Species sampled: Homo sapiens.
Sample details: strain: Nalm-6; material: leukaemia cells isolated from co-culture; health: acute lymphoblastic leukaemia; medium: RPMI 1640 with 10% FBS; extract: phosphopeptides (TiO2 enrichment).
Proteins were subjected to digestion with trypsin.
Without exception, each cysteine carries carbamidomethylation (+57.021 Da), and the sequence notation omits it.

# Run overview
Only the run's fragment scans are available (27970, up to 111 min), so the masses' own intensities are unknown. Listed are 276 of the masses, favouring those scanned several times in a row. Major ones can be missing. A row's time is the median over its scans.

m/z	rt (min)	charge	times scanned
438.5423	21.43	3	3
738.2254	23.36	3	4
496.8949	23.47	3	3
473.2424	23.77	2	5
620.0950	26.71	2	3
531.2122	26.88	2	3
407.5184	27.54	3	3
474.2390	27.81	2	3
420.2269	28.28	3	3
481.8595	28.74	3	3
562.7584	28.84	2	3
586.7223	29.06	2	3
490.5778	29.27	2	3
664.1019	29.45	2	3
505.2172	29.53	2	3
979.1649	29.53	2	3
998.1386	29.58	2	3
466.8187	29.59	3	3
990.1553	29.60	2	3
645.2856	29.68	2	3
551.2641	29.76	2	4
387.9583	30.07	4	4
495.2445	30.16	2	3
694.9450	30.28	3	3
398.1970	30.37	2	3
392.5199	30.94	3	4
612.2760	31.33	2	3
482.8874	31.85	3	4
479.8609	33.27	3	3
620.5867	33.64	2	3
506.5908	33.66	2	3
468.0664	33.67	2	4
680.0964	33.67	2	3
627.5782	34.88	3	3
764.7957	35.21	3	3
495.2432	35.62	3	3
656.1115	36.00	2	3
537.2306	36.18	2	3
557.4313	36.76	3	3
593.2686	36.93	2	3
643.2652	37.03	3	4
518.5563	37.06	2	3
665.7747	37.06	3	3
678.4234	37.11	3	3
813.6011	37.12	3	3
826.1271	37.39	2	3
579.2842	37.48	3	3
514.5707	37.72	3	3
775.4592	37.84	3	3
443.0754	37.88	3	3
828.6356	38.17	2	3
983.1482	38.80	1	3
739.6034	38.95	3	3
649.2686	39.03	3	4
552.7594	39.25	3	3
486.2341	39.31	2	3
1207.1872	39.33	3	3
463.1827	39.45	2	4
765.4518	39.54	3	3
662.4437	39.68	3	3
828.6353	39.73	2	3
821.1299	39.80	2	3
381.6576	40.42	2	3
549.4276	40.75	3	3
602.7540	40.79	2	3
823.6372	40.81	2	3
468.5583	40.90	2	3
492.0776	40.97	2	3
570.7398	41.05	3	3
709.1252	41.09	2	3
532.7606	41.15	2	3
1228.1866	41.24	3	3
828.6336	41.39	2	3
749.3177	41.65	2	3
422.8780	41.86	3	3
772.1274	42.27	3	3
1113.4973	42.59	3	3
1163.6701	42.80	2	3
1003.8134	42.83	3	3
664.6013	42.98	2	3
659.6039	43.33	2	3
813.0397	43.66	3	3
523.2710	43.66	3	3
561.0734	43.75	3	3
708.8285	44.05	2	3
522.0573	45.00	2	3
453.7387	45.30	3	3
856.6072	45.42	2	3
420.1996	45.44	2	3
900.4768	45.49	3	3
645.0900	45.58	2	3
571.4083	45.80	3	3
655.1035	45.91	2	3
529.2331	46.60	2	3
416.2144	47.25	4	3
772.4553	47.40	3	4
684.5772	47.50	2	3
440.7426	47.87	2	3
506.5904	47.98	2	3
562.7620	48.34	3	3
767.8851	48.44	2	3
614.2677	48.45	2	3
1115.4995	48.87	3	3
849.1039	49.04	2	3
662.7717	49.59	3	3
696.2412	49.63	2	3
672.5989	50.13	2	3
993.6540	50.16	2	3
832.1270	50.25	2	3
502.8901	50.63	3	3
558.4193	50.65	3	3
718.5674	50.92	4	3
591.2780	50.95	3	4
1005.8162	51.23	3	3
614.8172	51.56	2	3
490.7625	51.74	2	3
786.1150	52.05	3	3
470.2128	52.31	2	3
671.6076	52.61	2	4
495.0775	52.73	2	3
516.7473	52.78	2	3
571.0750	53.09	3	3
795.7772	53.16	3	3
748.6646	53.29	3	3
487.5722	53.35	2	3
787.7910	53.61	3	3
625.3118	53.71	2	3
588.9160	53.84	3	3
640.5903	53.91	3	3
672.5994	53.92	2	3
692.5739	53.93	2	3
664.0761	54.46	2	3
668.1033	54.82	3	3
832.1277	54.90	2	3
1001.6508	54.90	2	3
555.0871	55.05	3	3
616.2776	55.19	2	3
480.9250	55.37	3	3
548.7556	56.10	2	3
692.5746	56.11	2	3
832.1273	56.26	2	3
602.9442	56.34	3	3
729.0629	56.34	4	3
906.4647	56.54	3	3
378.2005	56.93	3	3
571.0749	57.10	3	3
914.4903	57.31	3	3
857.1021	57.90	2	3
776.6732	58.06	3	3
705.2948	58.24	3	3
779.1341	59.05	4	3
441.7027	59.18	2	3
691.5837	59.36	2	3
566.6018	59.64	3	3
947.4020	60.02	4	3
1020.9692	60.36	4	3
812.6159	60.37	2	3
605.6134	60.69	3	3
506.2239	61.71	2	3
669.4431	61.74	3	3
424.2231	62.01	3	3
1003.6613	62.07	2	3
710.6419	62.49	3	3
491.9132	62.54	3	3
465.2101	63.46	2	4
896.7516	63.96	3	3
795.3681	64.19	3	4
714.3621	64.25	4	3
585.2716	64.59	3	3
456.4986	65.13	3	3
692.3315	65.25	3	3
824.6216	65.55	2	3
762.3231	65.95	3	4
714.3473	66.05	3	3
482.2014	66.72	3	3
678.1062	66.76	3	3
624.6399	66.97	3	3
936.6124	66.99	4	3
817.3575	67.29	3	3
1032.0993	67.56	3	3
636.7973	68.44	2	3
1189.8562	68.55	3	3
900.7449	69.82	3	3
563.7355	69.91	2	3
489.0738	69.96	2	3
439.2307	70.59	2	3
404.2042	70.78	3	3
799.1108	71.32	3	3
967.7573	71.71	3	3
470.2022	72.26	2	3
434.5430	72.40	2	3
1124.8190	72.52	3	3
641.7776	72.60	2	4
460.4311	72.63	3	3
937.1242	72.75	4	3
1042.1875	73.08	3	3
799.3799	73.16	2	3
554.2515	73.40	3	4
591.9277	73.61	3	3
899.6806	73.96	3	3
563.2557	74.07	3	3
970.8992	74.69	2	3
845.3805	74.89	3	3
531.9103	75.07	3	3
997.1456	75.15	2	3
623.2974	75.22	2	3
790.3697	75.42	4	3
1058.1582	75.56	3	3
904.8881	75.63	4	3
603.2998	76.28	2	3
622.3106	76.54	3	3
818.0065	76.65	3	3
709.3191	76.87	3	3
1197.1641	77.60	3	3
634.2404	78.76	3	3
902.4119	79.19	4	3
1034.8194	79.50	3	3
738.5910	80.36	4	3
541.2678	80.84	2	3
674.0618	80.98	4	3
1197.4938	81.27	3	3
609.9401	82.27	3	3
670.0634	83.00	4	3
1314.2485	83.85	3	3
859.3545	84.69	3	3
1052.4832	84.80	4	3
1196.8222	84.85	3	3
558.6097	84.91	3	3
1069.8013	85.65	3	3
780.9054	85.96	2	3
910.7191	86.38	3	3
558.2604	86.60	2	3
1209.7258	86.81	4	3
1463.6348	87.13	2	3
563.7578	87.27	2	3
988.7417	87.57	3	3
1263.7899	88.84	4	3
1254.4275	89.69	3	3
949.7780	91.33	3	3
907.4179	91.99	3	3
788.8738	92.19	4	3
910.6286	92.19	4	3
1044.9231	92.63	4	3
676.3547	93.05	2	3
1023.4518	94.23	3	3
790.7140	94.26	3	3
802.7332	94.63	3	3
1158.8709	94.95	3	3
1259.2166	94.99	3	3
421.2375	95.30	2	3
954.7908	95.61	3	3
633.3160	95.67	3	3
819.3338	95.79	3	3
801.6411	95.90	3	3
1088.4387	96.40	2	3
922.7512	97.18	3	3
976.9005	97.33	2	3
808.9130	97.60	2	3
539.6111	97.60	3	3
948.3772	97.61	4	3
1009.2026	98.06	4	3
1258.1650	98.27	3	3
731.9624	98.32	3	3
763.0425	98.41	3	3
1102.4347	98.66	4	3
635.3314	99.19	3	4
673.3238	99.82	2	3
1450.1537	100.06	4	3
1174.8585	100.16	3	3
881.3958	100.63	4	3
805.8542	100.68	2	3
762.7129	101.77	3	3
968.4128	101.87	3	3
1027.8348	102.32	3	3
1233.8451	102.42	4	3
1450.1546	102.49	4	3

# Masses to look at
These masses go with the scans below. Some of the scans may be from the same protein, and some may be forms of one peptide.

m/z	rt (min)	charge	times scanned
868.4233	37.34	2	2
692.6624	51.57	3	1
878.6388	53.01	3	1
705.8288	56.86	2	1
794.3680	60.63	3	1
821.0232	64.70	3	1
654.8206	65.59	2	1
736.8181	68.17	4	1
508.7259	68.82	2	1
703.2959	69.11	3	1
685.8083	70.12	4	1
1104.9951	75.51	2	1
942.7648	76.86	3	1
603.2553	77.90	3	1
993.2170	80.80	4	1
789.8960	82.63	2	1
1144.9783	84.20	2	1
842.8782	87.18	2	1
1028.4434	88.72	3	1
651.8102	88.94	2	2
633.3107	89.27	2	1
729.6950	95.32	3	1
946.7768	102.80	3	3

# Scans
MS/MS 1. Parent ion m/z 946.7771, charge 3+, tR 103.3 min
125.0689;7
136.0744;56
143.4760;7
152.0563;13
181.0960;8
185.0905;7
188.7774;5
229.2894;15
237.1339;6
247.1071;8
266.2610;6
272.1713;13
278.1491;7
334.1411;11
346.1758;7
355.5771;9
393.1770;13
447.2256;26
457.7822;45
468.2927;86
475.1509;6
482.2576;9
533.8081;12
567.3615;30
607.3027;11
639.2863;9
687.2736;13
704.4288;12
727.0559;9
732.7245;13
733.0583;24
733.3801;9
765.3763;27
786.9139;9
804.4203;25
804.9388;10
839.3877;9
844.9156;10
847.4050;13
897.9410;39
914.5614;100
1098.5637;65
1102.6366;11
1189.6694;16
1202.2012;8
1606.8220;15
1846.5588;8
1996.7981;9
Peak annotations: {"136.0744": "imm(Y)", "185.0905": "int. PS", "237.1339": "int. HV", "272.1713": "y2", "346.1758": "b3-H2O", "447.2256": "b4-H3PO4", "457.7822": "y8^2", "468.2927": "y4", "567.3615": "y5", "687.2736": "int. PPES[Phospho]PV", "914.5614": "y8", "1102.6366": "y10", "1189.6694": "y11"}
Proposed sequence: ISYT[Phospho]PPES[Phospho]PVPSYASSTPLHVPVPR
Est. probability: 55%
Competing matches: IS[Phospho]YTPPES[Phospho]PVPSYASSTPLHVPVPR - 30%
Same sequence; the site is what is uncertain.

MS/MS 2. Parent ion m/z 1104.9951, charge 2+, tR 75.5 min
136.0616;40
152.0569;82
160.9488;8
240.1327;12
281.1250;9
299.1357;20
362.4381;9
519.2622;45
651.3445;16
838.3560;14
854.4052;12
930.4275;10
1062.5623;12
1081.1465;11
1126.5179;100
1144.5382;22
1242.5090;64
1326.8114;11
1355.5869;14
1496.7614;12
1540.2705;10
Peak annotations: {"240.1327": "int. PAA", "299.1357": "b4-H2O", "519.2622": "y5", "854.4052": "b10", "1144.5382": "y12-H3PO4", "1242.5090": "y12", "1355.5869": "y13", "1496.7614": "y16-H3PO4"}
Proposed sequence: AASSPSNPAALPVASDSS[Phospho]PMGSK
Est. probability: 40%
Competing matches: AASSPSNPAALPVAS[Phospho]DSSPMGSK - 10%; AASSPSNPAALPVASDS[Phospho]SPMGSK - 10%
Same sequence; the site is what is uncertain.

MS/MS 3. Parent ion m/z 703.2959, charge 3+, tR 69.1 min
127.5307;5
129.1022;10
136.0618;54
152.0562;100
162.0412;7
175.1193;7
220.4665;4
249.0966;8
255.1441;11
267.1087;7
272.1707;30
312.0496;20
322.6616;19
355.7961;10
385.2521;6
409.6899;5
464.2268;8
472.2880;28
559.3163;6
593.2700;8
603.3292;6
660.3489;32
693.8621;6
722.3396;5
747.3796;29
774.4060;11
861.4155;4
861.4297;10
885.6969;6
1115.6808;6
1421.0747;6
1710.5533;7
Peak annotations: {"175.1193": "y1", "249.0966": "b2-H2O", "255.1441": "y2-NH3", "267.1087": "b2", "272.1707": "y2", "385.2521": "y3", "409.6899": "b8-H3PO4^2", "472.2880": "y4", "593.2700": "b6-H3PO4", "603.3292": "y5", "660.3489": "y6", "747.3796": "y7", "861.4297": "y8"}
Proposed sequence: EHSGLS[Phospho]PQDDTNSGMSIPR
Est. probability: 80%
Competing matches: EHS[Phospho]GLSPQDDTNSGMSIPR - 15%
Same sequence; the site is what is uncertain.

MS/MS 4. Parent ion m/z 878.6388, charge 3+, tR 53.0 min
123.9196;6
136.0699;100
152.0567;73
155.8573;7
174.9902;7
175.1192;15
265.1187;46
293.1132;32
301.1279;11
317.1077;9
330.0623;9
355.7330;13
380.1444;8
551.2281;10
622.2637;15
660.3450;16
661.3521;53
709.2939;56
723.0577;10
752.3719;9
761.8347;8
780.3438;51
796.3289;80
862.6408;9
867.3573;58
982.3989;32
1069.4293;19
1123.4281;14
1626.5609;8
Peak annotations: {"175.1192": "y1", "265.1187": "a2", "293.1132": "b2", "317.1077": "int. NSD", "380.1444": "b3", "551.2281": "y4", "622.2637": "y5", "709.2939": "y6", "796.3289": "y7", "867.3573": "y8", "982.3989": "y9", "1069.4293": "y10"}
Proposed sequence: YESYGMHS[Phospho]DDDANSDASSACSER
Est. probability: 50%
Competing matches: YESY[Phospho]GMHSDDDANSDASSACSER - 20%; YES[Phospho]YGMHSDDDANSDASSACSER - 15%
Same sequence; the site is what is uncertain.

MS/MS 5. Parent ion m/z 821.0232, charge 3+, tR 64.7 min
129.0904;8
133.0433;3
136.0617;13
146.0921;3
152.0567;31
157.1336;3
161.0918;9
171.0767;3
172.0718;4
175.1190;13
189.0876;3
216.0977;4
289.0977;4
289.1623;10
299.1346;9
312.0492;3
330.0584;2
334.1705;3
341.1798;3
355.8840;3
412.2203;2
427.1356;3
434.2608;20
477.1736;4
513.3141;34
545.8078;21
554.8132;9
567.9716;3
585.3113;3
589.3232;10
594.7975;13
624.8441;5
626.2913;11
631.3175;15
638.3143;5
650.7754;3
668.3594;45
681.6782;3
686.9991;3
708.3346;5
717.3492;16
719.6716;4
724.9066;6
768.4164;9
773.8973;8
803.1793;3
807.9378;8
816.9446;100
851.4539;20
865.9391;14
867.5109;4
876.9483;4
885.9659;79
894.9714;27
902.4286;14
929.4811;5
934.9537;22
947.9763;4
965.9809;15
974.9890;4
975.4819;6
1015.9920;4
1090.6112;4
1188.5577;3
Peak annotations: {"133.0433": "imm(C(cam))", "161.0918": "a2", "171.0767": "b2-H2O", "175.1190": "y1", "189.0876": "b2", "216.0977": "int. SQ", "289.0977": "int. QC", "299.1346": "b3-H2O", "434.2608": "y7^2", "477.1736": "b4", "513.3141": "y4", "545.8078": "y10-H3PO4^2", "589.3232": "y11-H3PO4^2", "594.7975": "y10^2", "624.8441": "y12-H3PO4^2", "638.3143": "y11^2", "668.3594": "y13-H3PO4^2", "708.3346": "y13-H2O^2", "717.3492": "y13^2", "724.9066": "y14-H3PO4^2", "768.4164": "y15-H3PO4^2", "773.8973": "y14^2", "816.9446": "y16-H3PO4^2", "865.9391": "y16^2", "867.5109": "y7", "1090.6112": "y10-H3PO4"}
Proposed sequence: TSQCSS[Phospho]PSLSASPGS[Phospho]PTRPQIR
Est. probability: 80%
Competing matches: TSQCS[Phospho]SPSLSASPGS[Phospho]PTRPQIR - 15%
Same sequence; the site is what is uncertain.

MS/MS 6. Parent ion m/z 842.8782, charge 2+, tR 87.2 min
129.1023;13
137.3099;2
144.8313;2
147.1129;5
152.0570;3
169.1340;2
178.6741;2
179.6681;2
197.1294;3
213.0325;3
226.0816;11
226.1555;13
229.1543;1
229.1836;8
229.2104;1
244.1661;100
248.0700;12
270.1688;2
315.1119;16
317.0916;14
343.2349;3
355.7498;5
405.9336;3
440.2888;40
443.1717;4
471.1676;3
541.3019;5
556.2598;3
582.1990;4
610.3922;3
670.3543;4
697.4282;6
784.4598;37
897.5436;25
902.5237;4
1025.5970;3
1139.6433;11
Peak annotations: {"129.1023": "y1-H2O", "147.1129": "y1", "169.1340": "int. PV-CO", "197.1294": "int. PV", "226.1555": "y2-H2O", "244.1661": "y2", "248.0700": "b2", "317.0916": "b3-H3PO4", "343.2349": "y3", "440.2888": "y4", "610.3922": "y6", "670.3543": "y13-H3PO4^2", "697.4282": "y7", "784.4598": "y8", "897.5436": "y9", "1025.5970": "y10", "1139.6433": "y11"}
Proposed sequence: SCS[Phospho]MNQLSSGIPVPK
Est. probability: 99%

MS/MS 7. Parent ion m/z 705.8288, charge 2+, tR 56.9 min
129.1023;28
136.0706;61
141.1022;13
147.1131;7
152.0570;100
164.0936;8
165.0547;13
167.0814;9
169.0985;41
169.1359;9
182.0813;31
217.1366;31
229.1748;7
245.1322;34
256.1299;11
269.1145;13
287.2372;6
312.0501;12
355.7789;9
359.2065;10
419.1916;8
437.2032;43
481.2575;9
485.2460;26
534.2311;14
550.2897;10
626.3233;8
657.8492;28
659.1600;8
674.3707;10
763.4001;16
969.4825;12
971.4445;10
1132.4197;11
Peak annotations: {"182.0813": "y1", "217.1366": "a2", "245.1322": "b2", "256.1299": "int. PAS", "269.1145": "y2", "419.1916": "y4-H2O", "437.2032": "y4", "481.2575": "b4", "485.2460": "y9-H3PO4^2", "534.2311": "y9^2", "763.4001": "y7", "969.4825": "y9-H3PO4"}
Proposed sequence: IMVHS[Phospho]PTKPASY
Est. probability: 99%

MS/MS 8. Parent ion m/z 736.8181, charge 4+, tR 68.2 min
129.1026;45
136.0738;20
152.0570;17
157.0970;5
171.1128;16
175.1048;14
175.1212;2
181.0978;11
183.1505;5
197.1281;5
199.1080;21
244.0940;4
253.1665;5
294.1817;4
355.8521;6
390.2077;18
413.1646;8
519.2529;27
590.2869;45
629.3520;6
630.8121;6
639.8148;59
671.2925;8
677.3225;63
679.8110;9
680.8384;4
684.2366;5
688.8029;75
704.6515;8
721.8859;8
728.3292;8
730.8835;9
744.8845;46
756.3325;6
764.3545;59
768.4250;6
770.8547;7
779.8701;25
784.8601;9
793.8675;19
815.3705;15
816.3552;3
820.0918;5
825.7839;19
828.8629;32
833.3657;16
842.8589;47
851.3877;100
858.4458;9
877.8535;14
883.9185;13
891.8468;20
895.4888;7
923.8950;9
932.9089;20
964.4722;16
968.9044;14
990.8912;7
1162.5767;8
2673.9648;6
Peak annotations: {"175.1212": "y1", "253.1665": "b2-NH3", "390.2077": "y3", "519.2529": "y4", "590.2869": "y5", "677.3225": "y6", "764.3545": "y7", "842.8589": "b14-H3PO4^2", "851.3877": "y8", "891.8468": "b14^2", "964.4722": "y9", "990.8912": "b16^2", "1162.5767": "y11"}
Proposed sequence: LREQGTES[Phospho]RSS[Phospho]T[Phospho]PLPTISSSAENTR
Est. probability: 15%
Competing matches: LREQGTESRS[Phospho]S[Phospho]T[Phospho]PLPTISSSAENTR - 10%; LREQGT[Phospho]ESRSS[Phospho]T[Phospho]PLPTISSSAENTR - 10%; LREQGTES[Phospho]RS[Phospho]ST[Phospho]PLPTISSSAENTR - 10%
Same sequence; the site is what is uncertain.

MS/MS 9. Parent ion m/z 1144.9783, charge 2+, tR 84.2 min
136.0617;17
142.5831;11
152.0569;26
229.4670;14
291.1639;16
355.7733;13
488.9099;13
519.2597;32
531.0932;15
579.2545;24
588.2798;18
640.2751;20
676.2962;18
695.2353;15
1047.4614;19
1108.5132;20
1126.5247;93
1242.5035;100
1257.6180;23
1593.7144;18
Peak annotations: {"291.1639": "y3", "519.2597": "y5", "588.2798": "y6-H3PO4", "695.2353": "b7", "1047.4614": "b11", "1242.5035": "y12", "1257.6180": "y13-H3PO4"}
Proposed sequence: AASS[Phospho]PSNPAALPVASDSS[Phospho]PMGSK
Est. probability: 55%
Competing matches: AASSPS[Phospho]NPAALPVASDSS[Phospho]PMGSK - 15%; AAS[Phospho]SPSNPAALPVASDSS[Phospho]PMGSK - 10%
Same sequence; the site is what is uncertain.

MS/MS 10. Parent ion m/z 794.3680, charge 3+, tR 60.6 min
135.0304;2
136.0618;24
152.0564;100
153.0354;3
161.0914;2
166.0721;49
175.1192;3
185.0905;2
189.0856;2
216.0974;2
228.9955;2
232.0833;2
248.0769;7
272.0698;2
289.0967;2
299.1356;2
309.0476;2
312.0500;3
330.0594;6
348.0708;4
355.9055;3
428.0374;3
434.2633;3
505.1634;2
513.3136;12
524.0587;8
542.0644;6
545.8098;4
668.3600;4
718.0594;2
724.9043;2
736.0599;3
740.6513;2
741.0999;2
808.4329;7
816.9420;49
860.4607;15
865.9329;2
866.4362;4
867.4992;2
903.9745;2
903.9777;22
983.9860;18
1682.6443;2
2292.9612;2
Peak annotations: {"161.0914": "a2", "175.1192": "y1", "189.0856": "b2", "299.1356": "b3-H2O", "434.2633": "y7^2", "513.3136": "y4", "545.8098": "y10-H3PO4^2", "668.3600": "y13-H3PO4^2", "724.9043": "y14-H3PO4^2", "816.9420": "y16-H3PO4^2", "860.4607": "y17-H3PO4^2", "865.9329": "y16^2", "866.4362": "y16^2 13C", "867.4992": "y7", "903.9777": "y18-H3PO4^2", "983.9860": "y19-H3PO4^2"}
Proposed sequence: TSQCSSPSLSASPGS[Phospho]PTRPQIR
Est. probability: 95%

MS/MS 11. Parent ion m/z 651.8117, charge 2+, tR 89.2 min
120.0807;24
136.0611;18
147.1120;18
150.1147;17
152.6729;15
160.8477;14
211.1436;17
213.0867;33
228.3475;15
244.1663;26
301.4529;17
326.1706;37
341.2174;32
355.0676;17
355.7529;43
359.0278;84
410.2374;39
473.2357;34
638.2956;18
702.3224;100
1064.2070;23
Peak annotations: {"120.0807": "imm(F)", "147.1120": "y1", "211.1436": "int. PI", "213.0867": "b2", "244.1663": "y2", "326.1706": "b3", "341.2174": "y3", "410.2374": "y4-H3PO4", "473.2357": "b4", "702.3224": "y6"}
Proposed sequence: DPIFQPPS[Phospho]PPK
Est. probability: 99%

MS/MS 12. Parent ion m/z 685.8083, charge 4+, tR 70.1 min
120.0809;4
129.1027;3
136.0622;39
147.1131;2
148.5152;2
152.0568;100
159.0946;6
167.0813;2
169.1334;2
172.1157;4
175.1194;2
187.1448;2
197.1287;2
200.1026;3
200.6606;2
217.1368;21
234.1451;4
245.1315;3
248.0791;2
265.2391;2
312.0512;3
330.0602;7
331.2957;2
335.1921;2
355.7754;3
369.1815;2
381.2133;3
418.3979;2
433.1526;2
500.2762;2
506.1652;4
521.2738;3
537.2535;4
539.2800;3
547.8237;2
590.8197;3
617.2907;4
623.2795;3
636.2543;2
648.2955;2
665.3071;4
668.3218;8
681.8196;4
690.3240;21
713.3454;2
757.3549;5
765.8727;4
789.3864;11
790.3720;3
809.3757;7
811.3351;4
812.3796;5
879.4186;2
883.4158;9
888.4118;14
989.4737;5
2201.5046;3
Peak annotations: {"120.0809": "imm(F)", "129.1027": "y1-H2O", "147.1131": "y1", "159.0946": "y3-H2O^2", "234.1451": "y2", "335.1921": "y3", "506.1652": "b5-H2O", "537.2535": "y5", "539.2800": "b6-H3PO4", "665.3071": "y6", "668.3218": "b7-H3PO4", "681.8196": "y12^2", "757.3549": "y14-NH3^2", "765.8727": "y14^2", "809.3757": "y15^2", "812.3796": "y7", "879.4186": "y17-H2O^2", "883.4158": "y8", "888.4118": "y17^2", "989.4737": "b20-H3PO4^2"}
Proposed sequence: SAS[Phospho]PTIEAQGTSPAHDNIAFQDSTSK
Est. probability: 75%
Competing matches: S[Phospho]ASPTIEAQGTSPAHDNIAFQDSTSK - 20%; SASPT[Phospho]IEAQGTSPAHDNIAFQDSTSK - 5%
Same sequence; the site is what is uncertain.

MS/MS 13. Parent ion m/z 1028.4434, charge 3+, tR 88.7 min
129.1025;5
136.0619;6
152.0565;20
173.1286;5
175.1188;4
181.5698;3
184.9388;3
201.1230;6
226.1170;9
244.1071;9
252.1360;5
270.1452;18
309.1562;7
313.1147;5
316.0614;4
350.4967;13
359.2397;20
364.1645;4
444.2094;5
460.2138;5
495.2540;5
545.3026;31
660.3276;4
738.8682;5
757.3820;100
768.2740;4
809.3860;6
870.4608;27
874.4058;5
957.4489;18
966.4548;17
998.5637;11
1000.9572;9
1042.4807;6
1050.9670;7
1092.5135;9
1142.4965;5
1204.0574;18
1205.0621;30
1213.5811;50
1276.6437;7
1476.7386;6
Peak annotations: {"173.1286": "a2", "175.1188": "y1", "201.1230": "b2", "226.1170": "int. PGA", "270.1452": "b3-H2O", "359.2397": "y3", "444.2094": "b5-H2O", "545.3026": "y5", "660.3276": "y6", "738.8682": "y13^2", "757.3820": "y7", "870.4608": "y8", "874.4058": "y16-H3PO4^2", "966.4548": "y18-H3PO4^2", "998.5637": "y9", "1276.6437": "y11", "1476.7386": "y13"}
Proposed sequence: LSSSSPGATVS[Phospho]PSS[Phospho]SDAEYDKLPDADLAR
Est. probability: 15%
Competing matches: LSSSS[Phospho]PGATVSPSS[Phospho]SDAEYDKLPDADLAR - 15%; LSSSSPGATVS[Phospho]PSSS[Phospho]DAEYDKLPDADLAR - 10%; LSSSS[Phospho]PGATVSPSSS[Phospho]DAEYDKLPDADLAR - 10%
Same sequence; the site is what is uncertain.

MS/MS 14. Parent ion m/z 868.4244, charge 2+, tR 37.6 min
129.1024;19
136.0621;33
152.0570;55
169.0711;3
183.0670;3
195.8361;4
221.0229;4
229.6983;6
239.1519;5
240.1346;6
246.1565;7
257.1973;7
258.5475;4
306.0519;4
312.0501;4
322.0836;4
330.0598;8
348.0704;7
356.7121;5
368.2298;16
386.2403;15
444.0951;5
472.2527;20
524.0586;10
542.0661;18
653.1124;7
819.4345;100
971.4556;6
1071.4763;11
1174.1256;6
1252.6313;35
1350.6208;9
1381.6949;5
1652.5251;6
Peak annotations: {"246.1565": "y2", "257.1973": "b2", "368.2298": "b3-H2O", "386.2403": "b3", "472.2527": "y4", "819.4345": "prec-H3PO4^2", "971.4556": "y9-H3PO4", "1252.6313": "y12-H3PO4"}
Proposed sequence: KKEPAITSQNS[Phospho]PEAR
Est. probability: 60%
Competing matches: KKEPAITS[Phospho]QNSPEAR - 20%; KKEPAIT[Phospho]SQNSPEAR - 10%
Same sequence; the site is what is uncertain.

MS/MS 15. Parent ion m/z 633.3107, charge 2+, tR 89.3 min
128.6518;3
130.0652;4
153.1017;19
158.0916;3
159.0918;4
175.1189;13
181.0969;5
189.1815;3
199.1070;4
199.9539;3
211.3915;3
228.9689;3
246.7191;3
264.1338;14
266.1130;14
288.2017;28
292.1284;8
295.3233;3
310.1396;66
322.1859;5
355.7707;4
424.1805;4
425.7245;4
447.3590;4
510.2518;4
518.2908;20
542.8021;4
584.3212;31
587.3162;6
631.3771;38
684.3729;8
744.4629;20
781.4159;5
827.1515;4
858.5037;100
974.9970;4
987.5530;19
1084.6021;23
Peak annotations: {"158.0916": "y1-NH3", "175.1189": "y1", "181.0969": "b2-H3PO4", "288.2017": "y2", "310.1396": "b3-H3PO4", "424.1805": "b4-H3PO4", "518.2908": "y4", "542.8021": "y9^2", "584.3212": "prec-H3PO4^2", "631.3771": "y5", "744.4629": "y6", "858.5037": "y7", "987.5530": "y8", "1084.6021": "y9"}
Proposed sequence: T[Phospho]PENLITEIR
Est. probability: 99%

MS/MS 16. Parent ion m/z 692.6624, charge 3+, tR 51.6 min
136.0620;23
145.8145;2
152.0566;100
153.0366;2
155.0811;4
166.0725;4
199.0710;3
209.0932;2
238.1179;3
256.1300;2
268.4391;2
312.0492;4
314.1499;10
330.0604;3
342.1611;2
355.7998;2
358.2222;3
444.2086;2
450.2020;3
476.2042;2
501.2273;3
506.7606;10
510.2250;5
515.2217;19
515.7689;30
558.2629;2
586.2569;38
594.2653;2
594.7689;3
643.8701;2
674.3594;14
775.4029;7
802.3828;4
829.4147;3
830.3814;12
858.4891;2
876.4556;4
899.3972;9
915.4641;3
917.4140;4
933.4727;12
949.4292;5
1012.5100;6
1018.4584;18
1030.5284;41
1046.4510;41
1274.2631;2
Peak annotations: none
Proposed sequence: unidentified

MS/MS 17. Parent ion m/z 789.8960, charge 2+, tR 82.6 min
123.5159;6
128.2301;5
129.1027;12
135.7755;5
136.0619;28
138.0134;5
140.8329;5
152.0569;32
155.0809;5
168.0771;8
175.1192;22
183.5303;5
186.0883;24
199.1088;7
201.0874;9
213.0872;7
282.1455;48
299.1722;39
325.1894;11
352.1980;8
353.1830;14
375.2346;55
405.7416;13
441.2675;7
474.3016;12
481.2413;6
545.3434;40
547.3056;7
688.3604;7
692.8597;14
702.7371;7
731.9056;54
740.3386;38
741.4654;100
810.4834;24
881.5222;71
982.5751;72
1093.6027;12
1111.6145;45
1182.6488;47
Peak annotations: {"168.0771": "b2-H2O", "175.1192": "y1", "186.0883": "b2", "201.0874": "int. AE", "282.1455": "b3-NH3", "299.1722": "b3", "352.1980": "b4-H2O", "353.1830": "b4-NH3", "375.2346": "y3", "405.7416": "y8-H3PO4^2", "441.2675": "y9-H3PO4^2", "474.3016": "y4", "481.2413": "b5-H2O", "545.3434": "y5", "688.3604": "y13-H2O^2", "741.4654": "y7", "810.4834": "y8-H3PO4", "881.5222": "y9-H3PO4", "982.5751": "y10-H3PO4", "1111.6145": "y11-H3PO4", "1182.6488": "y12-H3PO4"}
Proposed sequence: QGLAETAS[Phospho]PVAVSLR
Est. probability: 99%

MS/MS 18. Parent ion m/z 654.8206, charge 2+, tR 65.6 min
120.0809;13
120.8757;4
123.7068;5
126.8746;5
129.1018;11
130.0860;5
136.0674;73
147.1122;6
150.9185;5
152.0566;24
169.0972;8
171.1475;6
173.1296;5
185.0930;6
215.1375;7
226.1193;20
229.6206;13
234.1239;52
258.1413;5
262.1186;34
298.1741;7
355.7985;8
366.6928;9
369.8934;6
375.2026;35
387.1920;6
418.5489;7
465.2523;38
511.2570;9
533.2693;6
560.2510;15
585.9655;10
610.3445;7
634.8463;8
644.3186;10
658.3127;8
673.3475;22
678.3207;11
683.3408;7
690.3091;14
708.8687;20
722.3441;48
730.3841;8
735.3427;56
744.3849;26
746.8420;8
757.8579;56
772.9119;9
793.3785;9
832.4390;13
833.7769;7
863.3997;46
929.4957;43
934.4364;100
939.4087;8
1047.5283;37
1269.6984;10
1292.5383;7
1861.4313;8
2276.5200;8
Peak annotations: {"120.0809": "imm(F)", "234.1239": "a2", "262.1186": "b2", "375.2026": "b3", "678.3207": "y5", "735.3427": "y6", "863.3997": "y7", "934.4364": "y8", "1047.5283": "y9"}
Proposed sequence: NFIAQGPYENR
Est. probability: 99%

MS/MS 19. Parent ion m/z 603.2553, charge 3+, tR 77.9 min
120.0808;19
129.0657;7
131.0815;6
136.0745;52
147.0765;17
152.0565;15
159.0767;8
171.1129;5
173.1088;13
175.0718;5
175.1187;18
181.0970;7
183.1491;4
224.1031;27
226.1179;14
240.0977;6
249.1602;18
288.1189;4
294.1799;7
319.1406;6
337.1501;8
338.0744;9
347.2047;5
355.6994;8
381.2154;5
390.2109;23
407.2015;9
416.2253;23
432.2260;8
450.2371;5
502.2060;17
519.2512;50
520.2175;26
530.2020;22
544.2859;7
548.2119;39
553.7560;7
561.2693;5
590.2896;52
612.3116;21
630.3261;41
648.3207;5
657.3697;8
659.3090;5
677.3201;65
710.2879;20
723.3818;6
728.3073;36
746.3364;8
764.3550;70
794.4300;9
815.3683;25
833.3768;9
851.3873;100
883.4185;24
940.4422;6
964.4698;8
Peak annotations: {"131.0815": "int. SA-CO", "147.0765": "int. SS-CO", "159.0767": "int. SA", "175.0718": "int. SS", "175.1187": "y1", "288.1189": "int. SAE", "338.0744": "b3-H3PO4", "390.2109": "y3", "519.2512": "y4", "548.2119": "b5-H3PO4", "590.2896": "y5", "659.3090": "y6-H2O", "677.3201": "y6", "746.3364": "y7-H2O", "764.3550": "y7", "833.3768": "y8-H2O", "851.3873": "y8", "964.4698": "y9"}
Proposed sequence: S[Phospho]ST[Phospho]PLPTISSSAENTR
Est. probability: 45%
Competing matches: SS[Phospho]T[Phospho]PLPTISSSAENTR - 30%; S[Phospho]S[Phospho]TPLPTISSSAENTR - 20%
Same sequence; the site is what is uncertain.

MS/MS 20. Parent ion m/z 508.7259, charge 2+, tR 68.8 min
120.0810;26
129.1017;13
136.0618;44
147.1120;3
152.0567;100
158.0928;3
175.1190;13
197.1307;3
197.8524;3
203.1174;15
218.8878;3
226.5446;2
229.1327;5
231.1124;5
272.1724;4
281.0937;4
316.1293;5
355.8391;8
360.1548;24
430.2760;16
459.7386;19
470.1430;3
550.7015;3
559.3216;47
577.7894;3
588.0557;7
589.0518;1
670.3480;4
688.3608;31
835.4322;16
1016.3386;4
Peak annotations: {"120.0810": "imm(F)", "158.0928": "y1-NH3", "175.1190": "y1", "229.1327": "y2-NH3", "231.1124": "b2-H3PO4", "360.1548": "b3-H3PO4", "430.2760": "y4", "459.7386": "prec-H3PO4^2", "559.3216": "y5", "670.3480": "y6-H2O", "688.3608": "y6", "835.4322": "y7"}
Proposed sequence: T[Phospho]FEEALAR
Est. probability: 99%

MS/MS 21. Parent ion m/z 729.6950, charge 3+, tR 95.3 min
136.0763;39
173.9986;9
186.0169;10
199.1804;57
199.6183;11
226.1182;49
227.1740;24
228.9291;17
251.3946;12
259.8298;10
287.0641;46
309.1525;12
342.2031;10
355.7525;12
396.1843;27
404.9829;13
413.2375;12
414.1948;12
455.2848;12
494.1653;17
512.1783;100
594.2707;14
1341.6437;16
Peak annotations: {"199.1804": "a2", "226.1182": "int. PQ", "227.1740": "b2", "287.0641": "y2", "342.2031": "int. IEV", "413.2375": "int. IEVA", "414.1948": "y5-H3PO4", "455.2848": "b4", "494.1653": "y5-H2O", "512.1783": "y5"}
Proposed sequence: IIEVAPQVATQNVNPTPGAT[Phospho]S
Est. probability: 35%
Competing matches: IIEVAPQVATQNVNPTPGATS[Phospho] - 25%
Same sequence; the site is what is uncertain.

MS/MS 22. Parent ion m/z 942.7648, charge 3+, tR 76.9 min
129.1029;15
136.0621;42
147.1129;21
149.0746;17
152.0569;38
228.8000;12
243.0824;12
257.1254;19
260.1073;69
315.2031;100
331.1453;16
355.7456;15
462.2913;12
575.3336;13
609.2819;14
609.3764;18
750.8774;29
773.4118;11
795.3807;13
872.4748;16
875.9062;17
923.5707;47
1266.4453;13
Peak annotations: {"129.1029": "y1-H2O", "147.1129": "y1", "243.0824": "b2-NH3", "257.1254": "int. QAG", "260.1073": "b2", "315.2031": "y3", "331.1453": "b3", "462.2913": "y9^2", "575.3336": "y11^2", "609.3764": "int. PGKVNI", "750.8774": "y14^2", "923.5707": "y9"}
Proposed sequence: MQAGQISVQSS[Phospho]EPSS[Phospho]PEPGKVNIPAK
Est. probability: 25%
Competing matches: MQAGQIS[Phospho]VQSSEPSS[Phospho]PEPGKVNIPAK - 20%; MQAGQISVQS[Phospho]SEPSS[Phospho]PEPGKVNIPAK - 15%; MQAGQISVQSS[Phospho]EPS[Phospho]SPEPGKVNIPAK - 10%
Same sequence; the site is what is uncertain.

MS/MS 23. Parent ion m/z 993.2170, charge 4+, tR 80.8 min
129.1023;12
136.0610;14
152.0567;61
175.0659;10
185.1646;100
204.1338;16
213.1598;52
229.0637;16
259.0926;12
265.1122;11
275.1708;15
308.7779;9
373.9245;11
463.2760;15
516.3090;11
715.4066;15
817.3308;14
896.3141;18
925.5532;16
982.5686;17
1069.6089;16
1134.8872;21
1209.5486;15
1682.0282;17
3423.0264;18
Peak annotations: {"129.1023": "y1-H2O", "185.1646": "a2", "204.1338": "y2", "213.1598": "b2", "259.0926": "int. EE", "275.1708": "y3", "463.2760": "y9^2", "516.3090": "y5", "715.4066": "y7", "925.5532": "y9", "982.5686": "y10", "1069.6089": "y11"}
Proposed sequence: VLEESSIENQDVSQERPHS[Phospho]NGELQDSGPLAQQLAGK
Est. probability: 15%
Competing matches: VLEESSIENQDVS[Phospho]QERPHSNGELQDSGPLAQQLAGK - 15%; VLEESS[Phospho]IENQDVSQERPHSNGELQDSGPLAQQLAGK - 15%; VLEES[Phospho]SIENQDVSQERPHSNGELQDSGPLAQQLAGK - 15%
Same sequence; the site is what is uncertain.

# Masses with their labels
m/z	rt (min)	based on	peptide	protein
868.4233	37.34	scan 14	KKEPAITSQNS[Phospho]PEAR (site uncertain)	TCEA1
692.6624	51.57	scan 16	unknown	-
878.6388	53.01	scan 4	YESYGMHS[Phospho]DDDANSDASSACSER (site uncertain)	CLASP2
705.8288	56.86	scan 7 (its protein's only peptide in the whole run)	IMVHS[Phospho]PTKPASY	MYSM1 (rests on one peptide)
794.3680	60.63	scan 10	TSQCSSPSLSASPGS[Phospho]PTRPQIR	ZEB1
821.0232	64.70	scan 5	TSQCSS[Phospho]PSLSASPGS[Phospho]PTRPQIR (site uncertain)	ZEB1
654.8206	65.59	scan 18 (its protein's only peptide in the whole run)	NFIAQGPYENR	ATP6V1B2 (rests on one peptide)
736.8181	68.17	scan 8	LREQGTES[Phospho]RSS[Phospho]T[Phospho]PLPTISSSAENTR (only a guess)	TMPO, if the peptide is right
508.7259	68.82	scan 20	T[Phospho]FEEALAR	CHTF18
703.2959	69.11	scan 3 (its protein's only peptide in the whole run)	EHSGLS[Phospho]PQDDTNSGMSIPR (site uncertain)	NCOA1 (rests on one peptide)
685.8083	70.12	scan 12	SAS[Phospho]PTIEAQGTSPAHDNIAFQDSTSK (site uncertain)	IRAG2
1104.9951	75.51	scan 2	AASSPSNPAALPVASDSS[Phospho]PMGSK (only a guess)	RAI1, if the peptide is right
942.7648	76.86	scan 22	MQAGQISVQSS[Phospho]EPSS[Phospho]PEPGKVNIPAK (only a guess)	ZEB1, if the peptide is right
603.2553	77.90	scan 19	S[Phospho]ST[Phospho]PLPTISSSAENTR (site uncertain)	TMPO
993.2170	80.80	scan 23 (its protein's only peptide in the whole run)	VLEESSIENQDVSQERPHS[Phospho]NGELQDSGPLAQQLAGK (only a guess)	BLTP3A, if the peptide is right (rests on one peptide)
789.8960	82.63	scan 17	QGLAETAS[Phospho]PVAVSLR	PCM1
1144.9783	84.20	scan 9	AASS[Phospho]PSNPAALPVASDSS[Phospho]PMGSK (uncertain)	RAI1, if the peptide is right
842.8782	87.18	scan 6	SCS[Phospho]MNQLSSGIPVPK	STIM2
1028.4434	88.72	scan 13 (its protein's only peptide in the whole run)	LSSSSPGATVS[Phospho]PSS[Phospho]SDAEYDKLPDADLAR (only a guess)	NCOA7, if the peptide is right (rests on one peptide)
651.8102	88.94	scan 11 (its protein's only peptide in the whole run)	DPIFQPPS[Phospho]PPK	FPGS (rests on one peptide)
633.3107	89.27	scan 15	T[Phospho]PENLITEIR	HAUS6
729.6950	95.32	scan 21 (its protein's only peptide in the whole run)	IIEVAPQVATQNVNPTPGAT[Phospho]S (only a guess)	SEPHS1, if the peptide is right (rests on one peptide)
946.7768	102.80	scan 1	ISYT[Phospho]PPES[Phospho]PVPSYASSTPLHVPVPR (site uncertain)	ETV6